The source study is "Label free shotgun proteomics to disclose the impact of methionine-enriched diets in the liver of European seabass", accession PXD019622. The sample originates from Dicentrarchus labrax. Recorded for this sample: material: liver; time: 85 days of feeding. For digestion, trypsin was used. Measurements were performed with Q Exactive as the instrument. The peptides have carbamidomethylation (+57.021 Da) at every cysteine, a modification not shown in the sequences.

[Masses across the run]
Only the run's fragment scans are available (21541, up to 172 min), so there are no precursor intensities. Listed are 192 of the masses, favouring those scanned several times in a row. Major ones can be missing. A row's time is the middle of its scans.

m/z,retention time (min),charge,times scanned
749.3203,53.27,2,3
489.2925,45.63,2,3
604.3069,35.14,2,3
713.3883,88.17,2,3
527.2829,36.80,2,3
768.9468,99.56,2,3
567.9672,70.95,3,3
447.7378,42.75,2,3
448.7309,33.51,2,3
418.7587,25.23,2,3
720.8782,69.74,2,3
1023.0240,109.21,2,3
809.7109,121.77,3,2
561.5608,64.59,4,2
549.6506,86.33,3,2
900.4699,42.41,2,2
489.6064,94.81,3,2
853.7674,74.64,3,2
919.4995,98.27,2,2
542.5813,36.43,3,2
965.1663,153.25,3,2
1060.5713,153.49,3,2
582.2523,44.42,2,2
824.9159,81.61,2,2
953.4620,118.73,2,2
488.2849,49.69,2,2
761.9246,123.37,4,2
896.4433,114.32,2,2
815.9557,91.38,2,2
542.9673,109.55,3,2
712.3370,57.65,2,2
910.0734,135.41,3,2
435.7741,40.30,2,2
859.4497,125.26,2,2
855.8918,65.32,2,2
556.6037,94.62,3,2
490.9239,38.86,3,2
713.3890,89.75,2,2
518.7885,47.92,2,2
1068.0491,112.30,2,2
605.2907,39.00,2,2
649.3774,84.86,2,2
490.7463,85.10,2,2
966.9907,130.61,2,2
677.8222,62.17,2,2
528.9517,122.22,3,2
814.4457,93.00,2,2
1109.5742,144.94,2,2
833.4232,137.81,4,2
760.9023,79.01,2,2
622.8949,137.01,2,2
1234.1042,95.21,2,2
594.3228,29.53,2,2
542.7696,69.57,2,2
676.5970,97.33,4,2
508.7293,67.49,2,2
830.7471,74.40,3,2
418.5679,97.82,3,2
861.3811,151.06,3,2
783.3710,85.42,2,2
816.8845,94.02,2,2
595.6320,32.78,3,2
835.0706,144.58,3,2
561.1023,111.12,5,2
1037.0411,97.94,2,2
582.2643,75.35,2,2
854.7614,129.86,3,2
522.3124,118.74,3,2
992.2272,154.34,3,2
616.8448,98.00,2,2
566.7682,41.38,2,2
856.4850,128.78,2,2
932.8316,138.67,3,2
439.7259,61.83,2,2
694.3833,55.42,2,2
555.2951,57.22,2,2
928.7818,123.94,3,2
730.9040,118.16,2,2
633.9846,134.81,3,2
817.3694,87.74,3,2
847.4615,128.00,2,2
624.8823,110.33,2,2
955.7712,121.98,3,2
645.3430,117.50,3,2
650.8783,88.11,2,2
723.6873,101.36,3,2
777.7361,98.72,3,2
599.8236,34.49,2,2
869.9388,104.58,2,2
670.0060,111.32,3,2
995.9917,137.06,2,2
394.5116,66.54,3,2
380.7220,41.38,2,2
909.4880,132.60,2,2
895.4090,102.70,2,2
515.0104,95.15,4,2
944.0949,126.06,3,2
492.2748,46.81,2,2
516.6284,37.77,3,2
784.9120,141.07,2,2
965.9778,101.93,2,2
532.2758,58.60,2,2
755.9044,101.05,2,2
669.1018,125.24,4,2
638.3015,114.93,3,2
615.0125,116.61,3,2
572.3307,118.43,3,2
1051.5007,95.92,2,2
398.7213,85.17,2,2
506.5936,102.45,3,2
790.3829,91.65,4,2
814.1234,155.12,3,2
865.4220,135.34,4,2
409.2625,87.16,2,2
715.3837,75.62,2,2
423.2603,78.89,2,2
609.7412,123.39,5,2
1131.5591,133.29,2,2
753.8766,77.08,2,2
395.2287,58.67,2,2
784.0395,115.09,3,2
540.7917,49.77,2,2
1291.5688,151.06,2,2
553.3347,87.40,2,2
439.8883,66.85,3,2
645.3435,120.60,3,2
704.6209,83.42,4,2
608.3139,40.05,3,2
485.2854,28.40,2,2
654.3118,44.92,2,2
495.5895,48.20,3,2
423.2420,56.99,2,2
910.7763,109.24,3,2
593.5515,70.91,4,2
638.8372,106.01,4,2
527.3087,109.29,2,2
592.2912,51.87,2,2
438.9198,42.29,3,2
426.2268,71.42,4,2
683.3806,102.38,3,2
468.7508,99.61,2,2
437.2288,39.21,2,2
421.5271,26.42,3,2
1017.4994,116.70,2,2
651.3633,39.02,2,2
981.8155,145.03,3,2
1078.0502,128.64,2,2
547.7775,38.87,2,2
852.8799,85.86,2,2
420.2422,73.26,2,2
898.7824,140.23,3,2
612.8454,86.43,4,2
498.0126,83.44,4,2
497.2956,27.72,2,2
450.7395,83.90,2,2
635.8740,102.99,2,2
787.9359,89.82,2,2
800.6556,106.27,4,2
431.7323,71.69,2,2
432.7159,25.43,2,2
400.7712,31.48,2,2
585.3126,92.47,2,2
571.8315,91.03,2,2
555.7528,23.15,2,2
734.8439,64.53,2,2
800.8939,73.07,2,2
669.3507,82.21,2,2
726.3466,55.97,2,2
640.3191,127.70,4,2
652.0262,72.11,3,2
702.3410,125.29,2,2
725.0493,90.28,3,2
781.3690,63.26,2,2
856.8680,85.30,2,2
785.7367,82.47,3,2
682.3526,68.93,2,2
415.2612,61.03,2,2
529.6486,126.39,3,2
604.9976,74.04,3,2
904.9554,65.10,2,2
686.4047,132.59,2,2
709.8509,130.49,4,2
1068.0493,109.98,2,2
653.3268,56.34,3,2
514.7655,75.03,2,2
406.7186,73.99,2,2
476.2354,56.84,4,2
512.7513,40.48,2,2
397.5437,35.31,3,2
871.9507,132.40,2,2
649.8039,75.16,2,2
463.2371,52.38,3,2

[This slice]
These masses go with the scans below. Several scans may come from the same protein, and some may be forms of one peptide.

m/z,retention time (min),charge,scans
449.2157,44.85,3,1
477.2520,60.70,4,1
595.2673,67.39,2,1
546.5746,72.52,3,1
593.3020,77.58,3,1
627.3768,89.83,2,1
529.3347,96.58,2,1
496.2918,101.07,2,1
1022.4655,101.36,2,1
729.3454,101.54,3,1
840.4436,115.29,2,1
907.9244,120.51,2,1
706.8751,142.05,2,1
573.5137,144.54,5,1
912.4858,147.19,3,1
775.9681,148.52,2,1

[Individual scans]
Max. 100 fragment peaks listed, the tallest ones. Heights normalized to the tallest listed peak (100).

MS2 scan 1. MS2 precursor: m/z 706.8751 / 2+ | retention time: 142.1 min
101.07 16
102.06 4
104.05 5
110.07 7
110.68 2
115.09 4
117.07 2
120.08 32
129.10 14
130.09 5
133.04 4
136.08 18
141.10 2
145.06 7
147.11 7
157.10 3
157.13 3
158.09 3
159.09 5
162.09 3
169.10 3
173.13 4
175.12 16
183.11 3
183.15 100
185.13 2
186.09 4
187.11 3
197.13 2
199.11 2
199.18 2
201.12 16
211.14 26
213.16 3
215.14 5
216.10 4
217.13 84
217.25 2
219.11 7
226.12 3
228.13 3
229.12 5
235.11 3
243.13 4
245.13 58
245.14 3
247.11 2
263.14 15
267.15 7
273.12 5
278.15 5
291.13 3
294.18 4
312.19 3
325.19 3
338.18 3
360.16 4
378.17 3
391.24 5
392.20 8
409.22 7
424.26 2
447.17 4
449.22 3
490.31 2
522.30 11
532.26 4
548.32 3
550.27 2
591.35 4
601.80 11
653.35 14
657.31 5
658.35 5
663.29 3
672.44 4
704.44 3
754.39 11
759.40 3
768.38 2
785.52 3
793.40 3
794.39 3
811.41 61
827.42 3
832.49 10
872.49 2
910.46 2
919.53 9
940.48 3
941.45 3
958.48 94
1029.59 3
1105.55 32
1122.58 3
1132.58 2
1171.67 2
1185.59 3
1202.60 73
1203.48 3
Fragment assignments: 104.05 (immonium M); 120.08 (immonium F); 136.08 (immonium Y); 157.13 (int LA-CO); 158.09 (y1-NH3); 175.12 (y1); 183.15 (a2); 185.13 (int LA); 211.14 (b2); 217.13 (int PF-CO); 235.11 (int AY); 245.13 (int PF); 338.18 (y2); 392.20 (y3-NH3); 409.22 (y3); 449.22 (int PFFG); 522.30 (y4); 550.27 (int PFFGT); 601.80 (y10²⁺); 653.35 (y5); 754.39 (y6); 793.40 (y7-H2O); 794.39 (y7-NH3); 811.41 (y7); 940.48 (y8-H2O); 941.45 (y8-NH3); 958.48 (y8); 1105.55 (y9); 1185.59 (y10-NH3); 1202.60 (y10)
Candidates:
* PIPFFGTMLAYR (confidence 0.99)

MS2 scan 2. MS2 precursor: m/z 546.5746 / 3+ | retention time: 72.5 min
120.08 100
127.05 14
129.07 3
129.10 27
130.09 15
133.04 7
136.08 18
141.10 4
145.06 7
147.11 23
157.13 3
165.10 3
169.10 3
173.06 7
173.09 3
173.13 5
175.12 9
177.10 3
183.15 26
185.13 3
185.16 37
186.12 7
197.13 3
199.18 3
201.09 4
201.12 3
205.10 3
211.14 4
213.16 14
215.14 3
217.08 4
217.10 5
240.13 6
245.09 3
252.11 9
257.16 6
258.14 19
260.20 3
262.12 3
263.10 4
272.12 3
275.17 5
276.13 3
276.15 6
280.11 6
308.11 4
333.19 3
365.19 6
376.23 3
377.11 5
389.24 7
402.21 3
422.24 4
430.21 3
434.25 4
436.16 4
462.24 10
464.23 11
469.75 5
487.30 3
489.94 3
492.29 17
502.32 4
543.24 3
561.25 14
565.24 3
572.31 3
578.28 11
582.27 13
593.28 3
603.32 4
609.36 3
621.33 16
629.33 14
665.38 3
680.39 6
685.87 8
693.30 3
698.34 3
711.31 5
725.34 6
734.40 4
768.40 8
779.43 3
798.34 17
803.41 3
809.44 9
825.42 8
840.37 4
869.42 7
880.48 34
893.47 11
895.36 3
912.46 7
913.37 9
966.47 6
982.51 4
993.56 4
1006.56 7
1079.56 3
Fragment assignments: 120.08 (immonium F); 129.10 (y1-H2O); 130.09 (y1-NH3); 133.04 (immonium C(cam)); 147.11 (y1); 169.10 (b2-NH3); 186.12 (b2); 257.16 (y2-H2O); 258.14 (y2-NH3); 275.17 (y2); 333.19 (b3); 377.11 (int SEC); 422.24 (y3); 436.16 (int CFQ); 464.23 (b4); 561.25 (b5-NH3); 565.24 (y4-NH3); 578.28 (b5); 582.27 (y4); 693.30 (y5-H2O); 711.31 (y5); 725.34 (b6); 798.34 (y6); 840.37 (b7); 895.36 (y7-H2O); 913.37 (y7)
Candidates:
* KGFMNFDSECFQK (confidence 0.99)
Likely interfering peptide: GDPIGGHINNYLLEK, 3+, precursor 547.28. Ions: 173.06 (b2); 276.15 (y2); 389.24 (y3); 502.32 (y4); 665.38 (y5); 779.43 (y6); 893.47 (y7); 1006.56 (y8)

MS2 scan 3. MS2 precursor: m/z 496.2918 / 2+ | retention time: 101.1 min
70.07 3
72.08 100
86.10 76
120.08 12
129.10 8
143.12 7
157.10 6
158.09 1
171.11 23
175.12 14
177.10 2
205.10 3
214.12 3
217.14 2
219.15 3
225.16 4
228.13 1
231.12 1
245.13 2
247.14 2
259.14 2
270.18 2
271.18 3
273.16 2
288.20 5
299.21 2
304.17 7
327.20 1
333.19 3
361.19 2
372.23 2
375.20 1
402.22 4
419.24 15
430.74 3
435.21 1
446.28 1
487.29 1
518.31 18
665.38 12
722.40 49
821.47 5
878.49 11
Fragment assignments: 72.08 (immonium V); 86.10 (immonium L/I); 120.08 (immonium F); 129.10 (int GV-CO); 143.12 (a2); 157.10 (int GV); 158.09 (y1-NH3); 171.11 (b2); 175.12 (y1); 177.10 (int GF-CO); 205.10 (int GF); 214.12 (int GVG); 217.14 (int MI-CO); 219.15 (int FV-CO); 231.12 (int VM); 245.13 (int MI); 247.14 (int FV); 270.18 (b3); 271.18 (y2-NH3); 288.20 (y2); 299.21 (a4); 304.17 (int VGF); 327.20 (b4); 333.19 (y5²⁺); 361.19 (int GVGF); 402.22 (y3-NH3); 419.24 (y3); 435.21 (int GFVM); 487.29 (prec-H2O²⁺); 518.31 (y4); 665.38 (y5); 722.40 (y6); 821.47 (y7); 878.49 (y8)
Candidates:
* LGVGFVMIR (confidence 0.99)

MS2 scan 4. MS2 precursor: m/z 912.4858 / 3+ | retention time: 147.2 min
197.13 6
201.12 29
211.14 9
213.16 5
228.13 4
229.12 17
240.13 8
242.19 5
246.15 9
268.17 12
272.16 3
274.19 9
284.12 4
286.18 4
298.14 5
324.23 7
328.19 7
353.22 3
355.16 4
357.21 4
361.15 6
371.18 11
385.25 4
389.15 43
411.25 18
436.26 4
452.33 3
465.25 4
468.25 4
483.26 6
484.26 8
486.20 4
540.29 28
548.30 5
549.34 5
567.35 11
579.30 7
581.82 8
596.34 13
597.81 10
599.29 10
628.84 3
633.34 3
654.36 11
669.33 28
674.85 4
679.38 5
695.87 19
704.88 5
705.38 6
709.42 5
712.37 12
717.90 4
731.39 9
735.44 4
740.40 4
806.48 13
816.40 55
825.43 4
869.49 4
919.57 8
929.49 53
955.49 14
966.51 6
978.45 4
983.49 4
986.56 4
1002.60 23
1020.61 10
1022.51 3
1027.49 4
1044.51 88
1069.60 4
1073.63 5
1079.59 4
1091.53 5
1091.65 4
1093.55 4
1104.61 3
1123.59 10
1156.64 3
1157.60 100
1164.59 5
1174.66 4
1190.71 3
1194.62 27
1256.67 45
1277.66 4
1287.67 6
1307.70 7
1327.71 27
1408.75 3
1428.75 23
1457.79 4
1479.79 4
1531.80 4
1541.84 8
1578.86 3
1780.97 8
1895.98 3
Fragment assignments: 201.12 (a2); 211.14 (int PI); 213.16 (int VI); 229.12 (b2); 240.13 (int PAA); 242.19 (int LK); 268.17 (int ALT-H2O); 272.16 (int TAV); 274.19 (y2); 284.12 (int DPA); 286.18 (int ALT); 324.23 (int PIL); 328.19 (int VID); 353.22 (int PAAL); 355.16 (int DPAA); 357.21 (int LKD); 361.15 (a3); 371.18 (int ICP); 385.25 (int LTAV); 389.15 (b3); 411.25 (y3); 452.33 (int PILK); 465.25 (y7²⁺); 484.26 (int ICPI); 486.20 (b4); 540.29 (y4); 567.35 (int PILKD); 579.30 (y9²⁺); 597.81 (b11²⁺); 599.29 (b5); 628.84 (y10²⁺); 654.36 (b12²⁺); 669.33 (y5); 695.87 (b13-H2O²⁺); 704.88 (b13²⁺); 705.38 (b13²⁺+i); 712.37 (b6); 731.39 (b14-H2O²⁺); 740.40 (b14²⁺); 816.40 (y6); 929.49 (y7); 955.49 (b8); 1027.49 (y8-NH3); 1044.51 (y8); 1123.59 (b10); 1157.60 (y9); 1194.62 (b11); 1256.67 (y10); 1307.70 (b12); 1327.71 (y11); 1408.75 (b13); 1428.75 (y12); 1479.79 (b14); 1541.84 (y13); 1578.86 (b15); 1780.97 (y16); 1895.98 (y17)
Candidates:
* DICPILKDPAALTAVIDLFEEHVR (confidence 0.99)

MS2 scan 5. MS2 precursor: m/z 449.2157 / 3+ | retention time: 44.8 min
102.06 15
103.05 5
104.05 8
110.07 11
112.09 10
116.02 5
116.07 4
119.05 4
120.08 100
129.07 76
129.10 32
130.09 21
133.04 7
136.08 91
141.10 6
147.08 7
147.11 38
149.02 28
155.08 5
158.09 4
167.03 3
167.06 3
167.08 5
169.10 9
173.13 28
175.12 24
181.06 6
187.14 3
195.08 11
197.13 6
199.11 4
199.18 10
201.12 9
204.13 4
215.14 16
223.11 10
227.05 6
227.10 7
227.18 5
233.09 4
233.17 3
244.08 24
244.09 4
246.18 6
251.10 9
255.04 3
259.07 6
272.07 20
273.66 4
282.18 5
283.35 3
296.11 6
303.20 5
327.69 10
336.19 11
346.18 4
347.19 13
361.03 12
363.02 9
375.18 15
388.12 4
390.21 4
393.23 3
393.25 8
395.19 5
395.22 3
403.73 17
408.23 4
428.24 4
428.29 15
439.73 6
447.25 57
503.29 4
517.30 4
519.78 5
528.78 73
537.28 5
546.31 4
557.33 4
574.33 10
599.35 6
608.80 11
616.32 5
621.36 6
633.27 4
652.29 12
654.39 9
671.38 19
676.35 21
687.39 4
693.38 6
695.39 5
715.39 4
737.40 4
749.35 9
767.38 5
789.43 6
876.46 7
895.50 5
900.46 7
Fragment assignments: 102.06 (a1); 112.09 (immonium R-NH3); 120.08 (immonium F); 133.04 (immonium C(cam)); 136.08 (immonium Y); 158.09 (y1-NH3); 175.12 (y1); 272.07 (b2-H2O); 273.66 (y4²⁺); 347.19 (y5²⁺); 395.22 (y6-NH3²⁺); 403.73 (y6²⁺); 428.24 (y3-NH3); 447.25 (y7²⁺); 519.78 (y8-H2O²⁺); 528.78 (y8²⁺); 546.31 (y4); 608.80 (y9²⁺); 676.35 (y5-NH3); 693.38 (y5); 789.43 (y6-NH3); 876.46 (y7-NH3)
Candidates:
* ECYSLFTNRR (confidence 0.99)

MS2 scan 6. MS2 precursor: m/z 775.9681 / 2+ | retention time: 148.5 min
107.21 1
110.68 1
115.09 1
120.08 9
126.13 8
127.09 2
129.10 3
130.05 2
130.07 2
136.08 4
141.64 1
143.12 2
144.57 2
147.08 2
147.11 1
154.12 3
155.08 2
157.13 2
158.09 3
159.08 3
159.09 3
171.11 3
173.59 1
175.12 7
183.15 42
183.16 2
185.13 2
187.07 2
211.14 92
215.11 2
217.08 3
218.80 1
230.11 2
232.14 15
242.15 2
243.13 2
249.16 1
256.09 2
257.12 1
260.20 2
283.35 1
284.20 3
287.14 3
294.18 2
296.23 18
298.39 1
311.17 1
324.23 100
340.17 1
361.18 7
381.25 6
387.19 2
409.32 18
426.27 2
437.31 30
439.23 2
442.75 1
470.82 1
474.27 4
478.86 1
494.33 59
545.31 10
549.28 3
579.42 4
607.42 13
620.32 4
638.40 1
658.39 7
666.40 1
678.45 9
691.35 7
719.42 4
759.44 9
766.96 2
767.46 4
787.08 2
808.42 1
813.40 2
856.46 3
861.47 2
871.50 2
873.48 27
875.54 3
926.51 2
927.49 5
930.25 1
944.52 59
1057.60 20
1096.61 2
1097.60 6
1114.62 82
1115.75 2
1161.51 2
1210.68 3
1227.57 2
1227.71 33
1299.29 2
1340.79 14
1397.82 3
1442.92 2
Fragment assignments: -
Candidates: unassigned

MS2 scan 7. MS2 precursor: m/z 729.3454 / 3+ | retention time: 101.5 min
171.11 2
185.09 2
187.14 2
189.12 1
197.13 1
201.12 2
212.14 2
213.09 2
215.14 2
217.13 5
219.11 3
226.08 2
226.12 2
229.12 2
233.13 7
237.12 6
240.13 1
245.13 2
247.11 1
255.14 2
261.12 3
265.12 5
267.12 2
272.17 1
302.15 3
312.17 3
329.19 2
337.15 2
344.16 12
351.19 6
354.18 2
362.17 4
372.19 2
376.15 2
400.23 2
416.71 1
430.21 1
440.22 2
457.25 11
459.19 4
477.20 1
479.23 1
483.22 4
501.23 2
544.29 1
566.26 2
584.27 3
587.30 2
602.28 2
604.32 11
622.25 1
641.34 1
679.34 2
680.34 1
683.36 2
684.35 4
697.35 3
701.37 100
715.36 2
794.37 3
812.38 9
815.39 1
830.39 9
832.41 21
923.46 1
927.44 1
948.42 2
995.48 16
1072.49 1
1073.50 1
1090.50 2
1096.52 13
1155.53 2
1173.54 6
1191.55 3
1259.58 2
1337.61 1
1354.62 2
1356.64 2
Fragment assignments: 185.09 (int DP-CO); 187.14 (int TI-CO); 197.13 (int TI-H2O); 201.12 (int ID-CO); 213.09 (int DP); 215.14 (int TI); 217.13 (int PF-CO); 226.08 (b2-H2O); 226.12 (int AGP); 229.12 (int ID); 233.13 (int PY-CO); 237.12 (int YT-CO); 245.13 (int PF); 247.11 (int YT-H2O); 255.14 (y2-NH3); 261.12 (int PY); 265.12 (int YT); 272.17 (y2); 302.15 (int PFG); 312.17 (y3-NH3); 329.19 (y3); 344.16 (int PYT-H2O); 351.19 (y7²⁺); 354.18 (b3-H2O); 362.17 (int PYT); 372.19 (b3); 376.15 (int DPY); 400.23 (y4); 416.71 (y8²⁺); 430.21 (int PFGAG); 440.22 (y5-NH3); 457.25 (y5); 477.20 (int DPYT); 483.22 (b4-H2O); 501.23 (b4); 584.27 (b5-H2O); 602.28 (b5); 604.32 (y6); 684.35 (y7-NH3); 697.35 (b6-H2O); 701.37 (y7); 715.36 (b6); 812.38 (b7-H2O); 815.39 (y8-NH3); 830.39 (b7); 832.41 (y8); 927.44 (b8); 995.48 (y9); 1072.49 (b9-H2O); 1073.50 (b9-H2O+i); 1090.50 (b9); 1096.52 (y10); 1173.54 (b10-H2O); 1191.55 (b10); 1259.58 (y11); 1354.62 (b11); 1356.64 (y12)
Candidates:
* ENKETIDPYTYMPFGAGPR (confidence 0.99)

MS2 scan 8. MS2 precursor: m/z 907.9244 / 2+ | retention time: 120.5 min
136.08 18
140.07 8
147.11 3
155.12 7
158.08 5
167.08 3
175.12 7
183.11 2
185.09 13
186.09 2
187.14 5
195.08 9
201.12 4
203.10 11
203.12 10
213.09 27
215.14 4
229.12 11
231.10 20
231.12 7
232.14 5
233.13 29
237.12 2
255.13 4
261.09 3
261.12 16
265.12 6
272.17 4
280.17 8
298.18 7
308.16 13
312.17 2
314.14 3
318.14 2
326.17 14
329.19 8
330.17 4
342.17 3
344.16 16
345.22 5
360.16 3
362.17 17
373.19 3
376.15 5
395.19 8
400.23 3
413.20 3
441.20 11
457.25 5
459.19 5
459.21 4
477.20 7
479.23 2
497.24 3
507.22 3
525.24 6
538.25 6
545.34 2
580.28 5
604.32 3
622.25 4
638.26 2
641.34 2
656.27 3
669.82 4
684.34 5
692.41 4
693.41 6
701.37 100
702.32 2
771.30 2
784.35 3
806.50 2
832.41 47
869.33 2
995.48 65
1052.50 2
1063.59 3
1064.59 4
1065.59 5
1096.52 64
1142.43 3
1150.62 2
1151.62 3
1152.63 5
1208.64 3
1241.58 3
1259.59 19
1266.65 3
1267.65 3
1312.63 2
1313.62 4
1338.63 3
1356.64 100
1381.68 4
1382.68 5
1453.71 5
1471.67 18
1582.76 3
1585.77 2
Relative to scan 7, this peptide measures about 371.18 Da lighter. The peaks in common include that scan's y5, y6, y7, y8, y9, y10, y11 and y12. Shifted by that mass: scan 7's b5 to 231.10 (b2 here), b7 to 459.21 (b4 here).
Fragment assignments: 136.08 (immonium Y); 175.12 (y1); 186.09 (int GAG); 187.14 (int TI-CO); 201.12 (int ID-CO); 203.10 (a2); 213.09 (b2-H2O); 215.14 (int TI); 229.12 (int ID); 231.10 (b2); 233.13 (int PY-CO); 237.12 (int YT-CO); 261.12 (int PY); 265.12 (int YT); 272.17 (y2); 312.17 (y3-NH3); 326.17 (b3-H2O); 329.19 (y3); 330.17 (int TID); 344.16 (int PYT-H2O); 362.17 (int PYT); 373.19 (int PFGA); 376.15 (int DPY); 400.23 (y4); 441.20 (b4-H2O); 457.25 (y5); 459.21 (b4); 477.20 (int DPYT); 525.24 (int PYTY); 538.25 (b5-H2O); 604.32 (y6); 656.27 (int PYTYM); 669.82 (y12-H2O²⁺); 684.34 (y7-NH3); 701.37 (y7); 832.41 (y8); 995.48 (y9); 1096.52 (y10); 1241.58 (y11-H2O); 1259.59 (y11); 1338.63 (y12-H2O); 1356.64 (y12); 1471.67 (y13)
Candidates:
* ETIDPYTYMPFGAGPR (confidence 0.99)

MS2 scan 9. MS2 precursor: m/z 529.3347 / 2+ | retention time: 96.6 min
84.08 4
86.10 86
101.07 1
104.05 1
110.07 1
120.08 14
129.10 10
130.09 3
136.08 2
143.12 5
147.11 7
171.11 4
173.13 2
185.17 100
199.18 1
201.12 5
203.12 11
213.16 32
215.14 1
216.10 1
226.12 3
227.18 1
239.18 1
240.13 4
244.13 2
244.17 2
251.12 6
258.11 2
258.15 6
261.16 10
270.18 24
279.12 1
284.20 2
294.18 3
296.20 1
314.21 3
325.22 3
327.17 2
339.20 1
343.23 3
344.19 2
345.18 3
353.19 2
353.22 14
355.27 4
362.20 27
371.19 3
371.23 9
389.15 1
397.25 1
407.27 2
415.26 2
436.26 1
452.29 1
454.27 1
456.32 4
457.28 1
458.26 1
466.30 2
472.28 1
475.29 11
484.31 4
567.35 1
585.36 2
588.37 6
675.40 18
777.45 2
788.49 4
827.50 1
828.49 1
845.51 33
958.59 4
Fragment assignments: 84.08 (immonium K-NH3); 86.10 (immonium L/I); 129.10 (y1-H2O); 130.09 (y1-NH3); 143.12 (int LG-CO); 147.11 (y1); 171.11 (int LG); 173.13 (int LS-CO); 185.17 (a2); 199.18 (int LI-CO); 201.12 (int LS); 213.16 (b2); 215.14 (int IT); 216.10 (int TN); 227.18 (int LI); 240.13 (int GLS-H2O); 244.13 (y2-NH3); 258.15 (int GLS); 261.16 (y2); 270.18 (b3); 284.20 (int LGL); 296.20 (int LSL-H2O); 314.21 (int LSL); 344.19 (y3-H2O); 345.18 (y3-NH3); 362.20 (y3); 371.23 (int LGLS); 415.26 (int SLIT); 452.29 (b5-H2O); 457.28 (y4-H2O); 458.26 (y4-NH3); 475.29 (y4); 588.37 (y5); 675.40 (y6); 788.49 (y7); 827.50 (y8-H2O); 828.49 (y8-NH3); 845.51 (y8); 958.59 (y9)
Candidates:
* VLGLSLITNK (confidence 0.99)

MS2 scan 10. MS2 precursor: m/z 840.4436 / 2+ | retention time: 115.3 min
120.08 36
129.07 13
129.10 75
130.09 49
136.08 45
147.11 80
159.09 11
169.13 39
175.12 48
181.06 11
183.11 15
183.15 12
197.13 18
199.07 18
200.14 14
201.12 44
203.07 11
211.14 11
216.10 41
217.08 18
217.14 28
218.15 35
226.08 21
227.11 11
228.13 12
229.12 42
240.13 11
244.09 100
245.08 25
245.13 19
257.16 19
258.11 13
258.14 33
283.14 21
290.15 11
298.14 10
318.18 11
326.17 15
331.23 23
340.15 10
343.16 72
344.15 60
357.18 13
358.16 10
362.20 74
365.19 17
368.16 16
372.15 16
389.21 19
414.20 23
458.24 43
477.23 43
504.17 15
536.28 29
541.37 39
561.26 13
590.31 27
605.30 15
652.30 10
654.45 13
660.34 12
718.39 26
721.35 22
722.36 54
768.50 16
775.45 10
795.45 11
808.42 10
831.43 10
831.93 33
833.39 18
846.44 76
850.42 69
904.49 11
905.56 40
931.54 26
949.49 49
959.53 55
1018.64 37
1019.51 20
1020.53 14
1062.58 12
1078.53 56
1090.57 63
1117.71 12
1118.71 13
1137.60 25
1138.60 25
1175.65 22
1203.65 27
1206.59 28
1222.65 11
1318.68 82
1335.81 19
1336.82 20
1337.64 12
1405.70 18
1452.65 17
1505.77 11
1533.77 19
Fragment assignments: 120.08 (immonium F); 129.10 (y1-H2O); 130.09 (y1-NH3); 147.11 (y1); 227.11 (b2-NH3); 257.16 (y2-H2O); 258.14 (y2-NH3); 362.20 (y3); 458.24 (b4); 477.23 (y4); 590.31 (y5); 605.30 (b5); 660.34 (y11-H2O²⁺); 718.39 (b6); 721.35 (y6); 831.43 (prec-H2O²⁺); 831.93 (prec-NH3²⁺); 846.44 (b7); 931.54 (a8); 959.53 (b8); 1062.58 (a9); 1090.57 (b9); 1175.65 (a10); 1203.65 (b10); 1222.65 (y10); 1318.68 (b11); 1405.70 (b12); 1533.77 (b13)
Candidates:
* SRVDFLQLMIDSQK (confidence 0.99)

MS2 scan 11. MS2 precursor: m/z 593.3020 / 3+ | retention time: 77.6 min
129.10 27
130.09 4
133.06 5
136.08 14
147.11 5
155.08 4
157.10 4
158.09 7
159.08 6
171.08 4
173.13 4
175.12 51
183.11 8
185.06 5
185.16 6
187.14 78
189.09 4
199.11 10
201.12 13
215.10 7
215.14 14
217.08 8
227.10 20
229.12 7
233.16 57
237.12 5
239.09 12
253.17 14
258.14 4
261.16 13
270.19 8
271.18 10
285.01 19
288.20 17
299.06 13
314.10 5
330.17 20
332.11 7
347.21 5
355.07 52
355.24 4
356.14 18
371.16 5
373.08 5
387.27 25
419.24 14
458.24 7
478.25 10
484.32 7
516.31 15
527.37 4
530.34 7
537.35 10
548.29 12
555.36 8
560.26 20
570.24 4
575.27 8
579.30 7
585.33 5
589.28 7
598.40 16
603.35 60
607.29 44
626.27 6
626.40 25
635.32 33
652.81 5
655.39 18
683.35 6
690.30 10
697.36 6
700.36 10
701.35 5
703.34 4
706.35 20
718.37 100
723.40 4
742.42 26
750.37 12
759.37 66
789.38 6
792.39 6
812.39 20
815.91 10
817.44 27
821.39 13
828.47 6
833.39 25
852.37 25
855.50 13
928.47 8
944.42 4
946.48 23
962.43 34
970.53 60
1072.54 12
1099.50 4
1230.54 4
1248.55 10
Fragment assignments: 158.09 (y1-NH3); 175.12 (y1); 233.16 (a2); 261.16 (b2); 270.19 (y2-H2O); 271.18 (y2-NH3); 288.20 (y2); 314.10 (int SED-H2O); 332.11 (int SED); 419.24 (y3); 530.34 (b4); 548.29 (y4); 607.29 (b12-NH3²⁺); 635.32 (y5); 706.35 (y6); 750.37 (y14-H2O²⁺); 759.37 (y14²⁺); 815.91 (y15²⁺); 821.39 (y7); 828.47 (b8); 1072.54 (b10); 1230.54 (y12-H2O); 1248.55 (y12)
Candidates:
* FILRPGGSEDASEMLR (confidence 0.99)

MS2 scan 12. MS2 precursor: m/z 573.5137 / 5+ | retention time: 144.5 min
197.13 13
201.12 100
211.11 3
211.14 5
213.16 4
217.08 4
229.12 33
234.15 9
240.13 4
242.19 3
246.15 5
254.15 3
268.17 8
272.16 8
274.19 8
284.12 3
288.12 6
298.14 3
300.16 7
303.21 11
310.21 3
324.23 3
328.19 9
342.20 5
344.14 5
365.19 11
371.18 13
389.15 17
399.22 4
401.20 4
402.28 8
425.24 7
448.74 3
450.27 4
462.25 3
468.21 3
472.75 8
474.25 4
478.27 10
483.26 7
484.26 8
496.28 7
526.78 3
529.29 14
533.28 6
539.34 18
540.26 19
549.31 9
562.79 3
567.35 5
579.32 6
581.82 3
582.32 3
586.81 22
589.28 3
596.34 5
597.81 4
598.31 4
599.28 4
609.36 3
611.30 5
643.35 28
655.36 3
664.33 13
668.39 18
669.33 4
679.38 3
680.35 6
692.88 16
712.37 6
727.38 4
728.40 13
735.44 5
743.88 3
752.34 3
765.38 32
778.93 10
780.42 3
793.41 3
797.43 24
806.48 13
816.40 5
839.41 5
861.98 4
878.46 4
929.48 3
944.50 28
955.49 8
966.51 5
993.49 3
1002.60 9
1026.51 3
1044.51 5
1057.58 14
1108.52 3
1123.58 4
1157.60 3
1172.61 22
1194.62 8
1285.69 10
Relative to scan 4, the neutral mass is about 128.10 Da heavier. The peaks in common include scan 4's b2, b3, b5, b6, b8, b10, b11 and b11²⁺. Shifted by that mass: that scan's y2 to 402.28 (y3 here), y3 to 539.34 (y4 here), y4 to 668.39 (y5 here), y5 to 797.43 (y6 here), y6 to 944.50 (y7 here).
Fragment assignments: 201.12 (a2); 211.11 (b2-H2O); 211.14 (int PI); 213.16 (int VI); 229.12 (b2); 240.13 (int PAA); 242.19 (int LK); 254.15 (int TAV-H2O); 272.16 (int TAV); 284.12 (int DPA); 303.21 (y2); 324.23 (int PIL); 328.19 (int VID); 342.20 (int IDL); 371.18 (int ICP); 389.15 (b3); 399.22 (int AVID); 402.28 (y3); 472.75 (y7²⁺); 484.26 (int ICPI); 526.78 (b9²⁺); 529.29 (y8²⁺); 539.34 (y4); 567.35 (int PILKD); 586.81 (y9²⁺); 597.81 (b11²⁺); 598.31 (b11²⁺+i); 599.28 (b5); 643.35 (y10²⁺); 668.39 (y5); 692.88 (y11²⁺); 712.37 (b6); 728.40 (y12²⁺); 778.93 (y13²⁺); 797.43 (y6); 861.98 (y15-H2O²⁺); 944.50 (y7); 955.49 (b8); 1057.58 (y8); 1123.58 (b10); 1172.61 (y9); 1194.62 (b11); 1285.69 (y10)
Candidates:
* DICPILKDPAALTAVIDLFEEHVRK (confidence 0.99)

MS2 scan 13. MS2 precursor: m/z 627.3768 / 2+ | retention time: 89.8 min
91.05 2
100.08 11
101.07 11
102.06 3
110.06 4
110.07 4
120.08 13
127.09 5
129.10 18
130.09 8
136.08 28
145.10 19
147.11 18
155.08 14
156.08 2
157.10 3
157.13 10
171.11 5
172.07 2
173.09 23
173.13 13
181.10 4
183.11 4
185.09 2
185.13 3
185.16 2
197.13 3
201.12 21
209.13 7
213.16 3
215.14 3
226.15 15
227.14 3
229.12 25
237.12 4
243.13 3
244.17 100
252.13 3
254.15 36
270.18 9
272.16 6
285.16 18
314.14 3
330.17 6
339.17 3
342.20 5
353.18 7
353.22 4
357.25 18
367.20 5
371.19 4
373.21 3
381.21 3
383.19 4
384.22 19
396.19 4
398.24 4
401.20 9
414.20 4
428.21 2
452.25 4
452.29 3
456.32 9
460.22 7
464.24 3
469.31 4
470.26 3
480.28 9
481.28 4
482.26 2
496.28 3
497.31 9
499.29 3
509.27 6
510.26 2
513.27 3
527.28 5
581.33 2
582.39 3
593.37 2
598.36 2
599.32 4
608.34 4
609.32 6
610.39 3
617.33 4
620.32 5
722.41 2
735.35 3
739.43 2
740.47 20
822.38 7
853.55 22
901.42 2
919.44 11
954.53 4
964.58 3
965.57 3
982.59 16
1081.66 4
Fragment assignments: 102.06 (immonium E); 129.10 (y1-H2O); 130.09 (y1-NH3); 145.10 (a2); 147.11 (y1); 155.08 (b2-H2O); 171.11 (int GI); 172.07 (int NG); 173.09 (b2); 173.13 (int TV-CO); 183.11 (int TV-H2O); 185.16 (int IV-CO); 201.12 (int TV); 213.16 (int IV); 215.14 (int EL-CO); 226.15 (y2-H2O); 227.14 (y2-NH3); 229.12 (int VE); 243.13 (int EL); 244.17 (y2); 254.15 (b3-H2O); 270.18 (int GIV); 272.16 (b3); 285.16 (int LNG); 330.17 (int TVE); 342.20 (int VEL); 357.25 (y3); 373.21 (a4); 383.19 (b4-H2O); 384.22 (int NGIV); 398.24 (int LNGI); 401.20 (b4); 414.20 (int ELNG); 456.32 (y4); 496.28 (b5-H2O); 740.47 (y7); 853.55 (y8); 964.58 (y9-H2O); 965.57 (y9-NH3); 982.59 (y9); 1081.66 (y10)
Candidates:
* ATVELNGIVIPK (confidence 0.99)
Likely interfering peptide: AIPTATVFYPSDGVSTEK, 3+, precursor 628.32. Ions: 185.13 (b2); 464.24 (y4); 620.32 (y6); 735.35 (y7); 822.38 (y8); 919.44 (y9)

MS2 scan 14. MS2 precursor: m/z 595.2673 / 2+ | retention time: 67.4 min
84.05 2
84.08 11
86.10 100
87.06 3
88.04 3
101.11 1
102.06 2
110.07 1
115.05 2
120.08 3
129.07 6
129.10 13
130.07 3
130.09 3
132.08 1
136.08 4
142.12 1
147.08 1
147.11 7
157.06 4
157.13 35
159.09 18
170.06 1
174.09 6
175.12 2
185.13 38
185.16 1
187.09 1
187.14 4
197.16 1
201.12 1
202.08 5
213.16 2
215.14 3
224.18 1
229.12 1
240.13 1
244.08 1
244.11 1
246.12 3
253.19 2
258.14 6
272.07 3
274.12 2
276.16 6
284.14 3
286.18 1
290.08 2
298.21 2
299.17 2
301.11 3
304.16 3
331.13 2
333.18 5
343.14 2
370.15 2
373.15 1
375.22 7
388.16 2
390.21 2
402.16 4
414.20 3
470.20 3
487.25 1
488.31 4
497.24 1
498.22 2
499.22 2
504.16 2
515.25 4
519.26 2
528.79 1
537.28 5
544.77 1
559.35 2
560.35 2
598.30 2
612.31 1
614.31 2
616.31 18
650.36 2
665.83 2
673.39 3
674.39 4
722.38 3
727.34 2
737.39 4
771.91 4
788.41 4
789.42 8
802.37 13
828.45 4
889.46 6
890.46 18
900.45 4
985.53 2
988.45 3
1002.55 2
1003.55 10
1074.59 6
Compared with scan 5, this peptide measures about 156.11 Da lighter. Shared peaks include scan 5's y1. Moved by the same mass: that scan's y4 to 390.21 (y3 here), y5 to 537.28 (y4 here).
Fragment assignments: 84.05 (immonium E-H2O); 86.10 (immonium L/I); 87.06 (immonium N); 102.06 (a1); 120.08 (immonium F); 136.08 (immonium Y); 175.12 (y1); 272.07 (b2-H2O); 290.08 (b2); 390.21 (y3); 537.28 (y4); 650.36 (y5); 737.39 (y6); 900.45 (y7)
Candidates:
* ECYSLFTNR (confidence 0.98)
Likely interfering peptide: IALTDNALVEK, 2+, precursor 593.84. Ions: 147.11 (y1); 185.13 (b2); 276.16 (y2); 298.21 (b3); 375.22 (y3); 488.31 (y4); 559.35 (y5); 673.39 (y6); 788.41 (y7); 889.46 (y8); 1002.55 (y9)

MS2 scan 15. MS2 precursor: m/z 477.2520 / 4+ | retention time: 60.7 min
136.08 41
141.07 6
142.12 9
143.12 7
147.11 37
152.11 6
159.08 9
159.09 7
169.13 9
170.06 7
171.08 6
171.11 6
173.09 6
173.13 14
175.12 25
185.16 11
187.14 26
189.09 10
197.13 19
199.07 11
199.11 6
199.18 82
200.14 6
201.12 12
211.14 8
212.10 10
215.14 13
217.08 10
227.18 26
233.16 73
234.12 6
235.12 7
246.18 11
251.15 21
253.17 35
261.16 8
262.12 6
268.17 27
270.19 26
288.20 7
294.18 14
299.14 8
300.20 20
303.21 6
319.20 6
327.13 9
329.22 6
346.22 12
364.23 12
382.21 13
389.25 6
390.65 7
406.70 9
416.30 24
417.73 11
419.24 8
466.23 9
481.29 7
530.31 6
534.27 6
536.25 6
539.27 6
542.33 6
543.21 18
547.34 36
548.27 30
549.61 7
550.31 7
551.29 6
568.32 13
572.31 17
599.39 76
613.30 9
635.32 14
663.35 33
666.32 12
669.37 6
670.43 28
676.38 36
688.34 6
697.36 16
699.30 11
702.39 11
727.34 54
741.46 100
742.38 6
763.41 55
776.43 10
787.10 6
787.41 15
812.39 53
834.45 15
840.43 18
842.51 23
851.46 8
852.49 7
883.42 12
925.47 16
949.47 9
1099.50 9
Against scan 11, this peptide measures about 128.09 Da heavier. Recurring here: scan 11's b2. Moved by the same mass: scan 11's y1 to 303.21 (y2 here), y2 to 416.30 (y3 here), y3 to 547.34 (y4 here), y4 to 676.38 (y5 here), y5 to 763.41 (y6 here).
Fragment assignments: 147.11 (y1); 200.14 (y3-NH3²⁺); 212.10 (int PGG); 233.16 (a2); 261.16 (b2); 303.21 (y2); 382.21 (y6²⁺); 416.30 (y3); 417.73 (y7²⁺); 466.23 (y8-H2O²⁺); 530.31 (y4-NH3); 543.21 (int PGGSED); 547.34 (y4); 676.38 (y5); 763.41 (y6); 834.45 (y7); 949.47 (y8)
Candidates:
* FILRPGGSEDASEMLRK (confidence 0.99)

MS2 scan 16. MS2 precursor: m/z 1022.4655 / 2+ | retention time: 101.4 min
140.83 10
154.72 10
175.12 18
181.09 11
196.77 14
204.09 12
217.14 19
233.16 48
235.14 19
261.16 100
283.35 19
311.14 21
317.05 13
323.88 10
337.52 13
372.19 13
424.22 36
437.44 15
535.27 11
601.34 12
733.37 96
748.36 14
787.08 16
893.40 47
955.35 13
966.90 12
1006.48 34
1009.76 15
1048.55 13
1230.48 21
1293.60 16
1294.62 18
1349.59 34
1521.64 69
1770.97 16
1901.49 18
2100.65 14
Fragment assignments: 175.12 (y1); 233.16 (a2); 261.16 (b2); 311.14 (int FY); 424.22 (b3); 535.27 (y4); 733.37 (y6); 893.40 (y7); 1006.48 (y8); 1349.59 (y12); 1521.64 (y14)
Candidates:
* IFYVGDGGNDLCPTSCLR (confidence 0.99)

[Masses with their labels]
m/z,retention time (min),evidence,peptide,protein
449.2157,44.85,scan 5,ECYSLFTNRR,Cytochrome P450 3A (A0EPJ8)
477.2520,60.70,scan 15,FILRPGGSEDASEMLRK,thop1
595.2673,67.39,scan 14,ECYSLFTNR,Cytochrome P450 3A (A0EPJ8)
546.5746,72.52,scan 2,KGFMNFDSECFQK,Cytochrome P450 3A (A0EPJ8)
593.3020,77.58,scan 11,FILRPGGSEDASEMLR,thop1
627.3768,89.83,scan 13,ATVELNGIVIPK,Cytochrome P450 3A (A0EPJ8)
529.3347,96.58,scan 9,VLGLSLITNK,pnp4b
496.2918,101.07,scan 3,LGVGFVMIR,aprt
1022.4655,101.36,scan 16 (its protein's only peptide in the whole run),IFYVGDGGNDLCPTSCLR,phospho2 (rests on one peptide)
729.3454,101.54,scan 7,ENKETIDPYTYMPFGAGPR,Cytochrome P450 3A (A0EPJ8)
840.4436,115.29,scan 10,SRVDFLQLMIDSQK,Cytochrome P450 3A (A0EPJ8)
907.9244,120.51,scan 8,ETIDPYTYMPFGAGPR,Cytochrome P450 3A (A0EPJ8)
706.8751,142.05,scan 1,PIPFFGTMLAYR,Cytochrome P450 3A (A0EPJ8)
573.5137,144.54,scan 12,DICPILKDPAALTAVIDLFEEHVRK,aprt
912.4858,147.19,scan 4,DICPILKDPAALTAVIDLFEEHVR,aprt
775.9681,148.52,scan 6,unlabelled,-

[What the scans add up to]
- Scans 1, 2, 5, 7, 8, 10, 13 and 14: 8 peptides of Cytochrome P450 3A (A0EPJ8). These scans cover residues 43-67, 97-106, 267-280, 382-393 and 425-443 of its 504 residues.
- Scans 3, 4 and 12: 3 peptides of Adenine phosphoribosyltransferase (aprt, A0A8P4GEQ2). These scans cover residues 31-55 and 81-89 of its 181 residues.
- Scans 11 and 15: 2 peptides of Thimet oligopeptidase (thop1, A0A8C4EC02). These scans cover residues 676-692 of its 721 residues.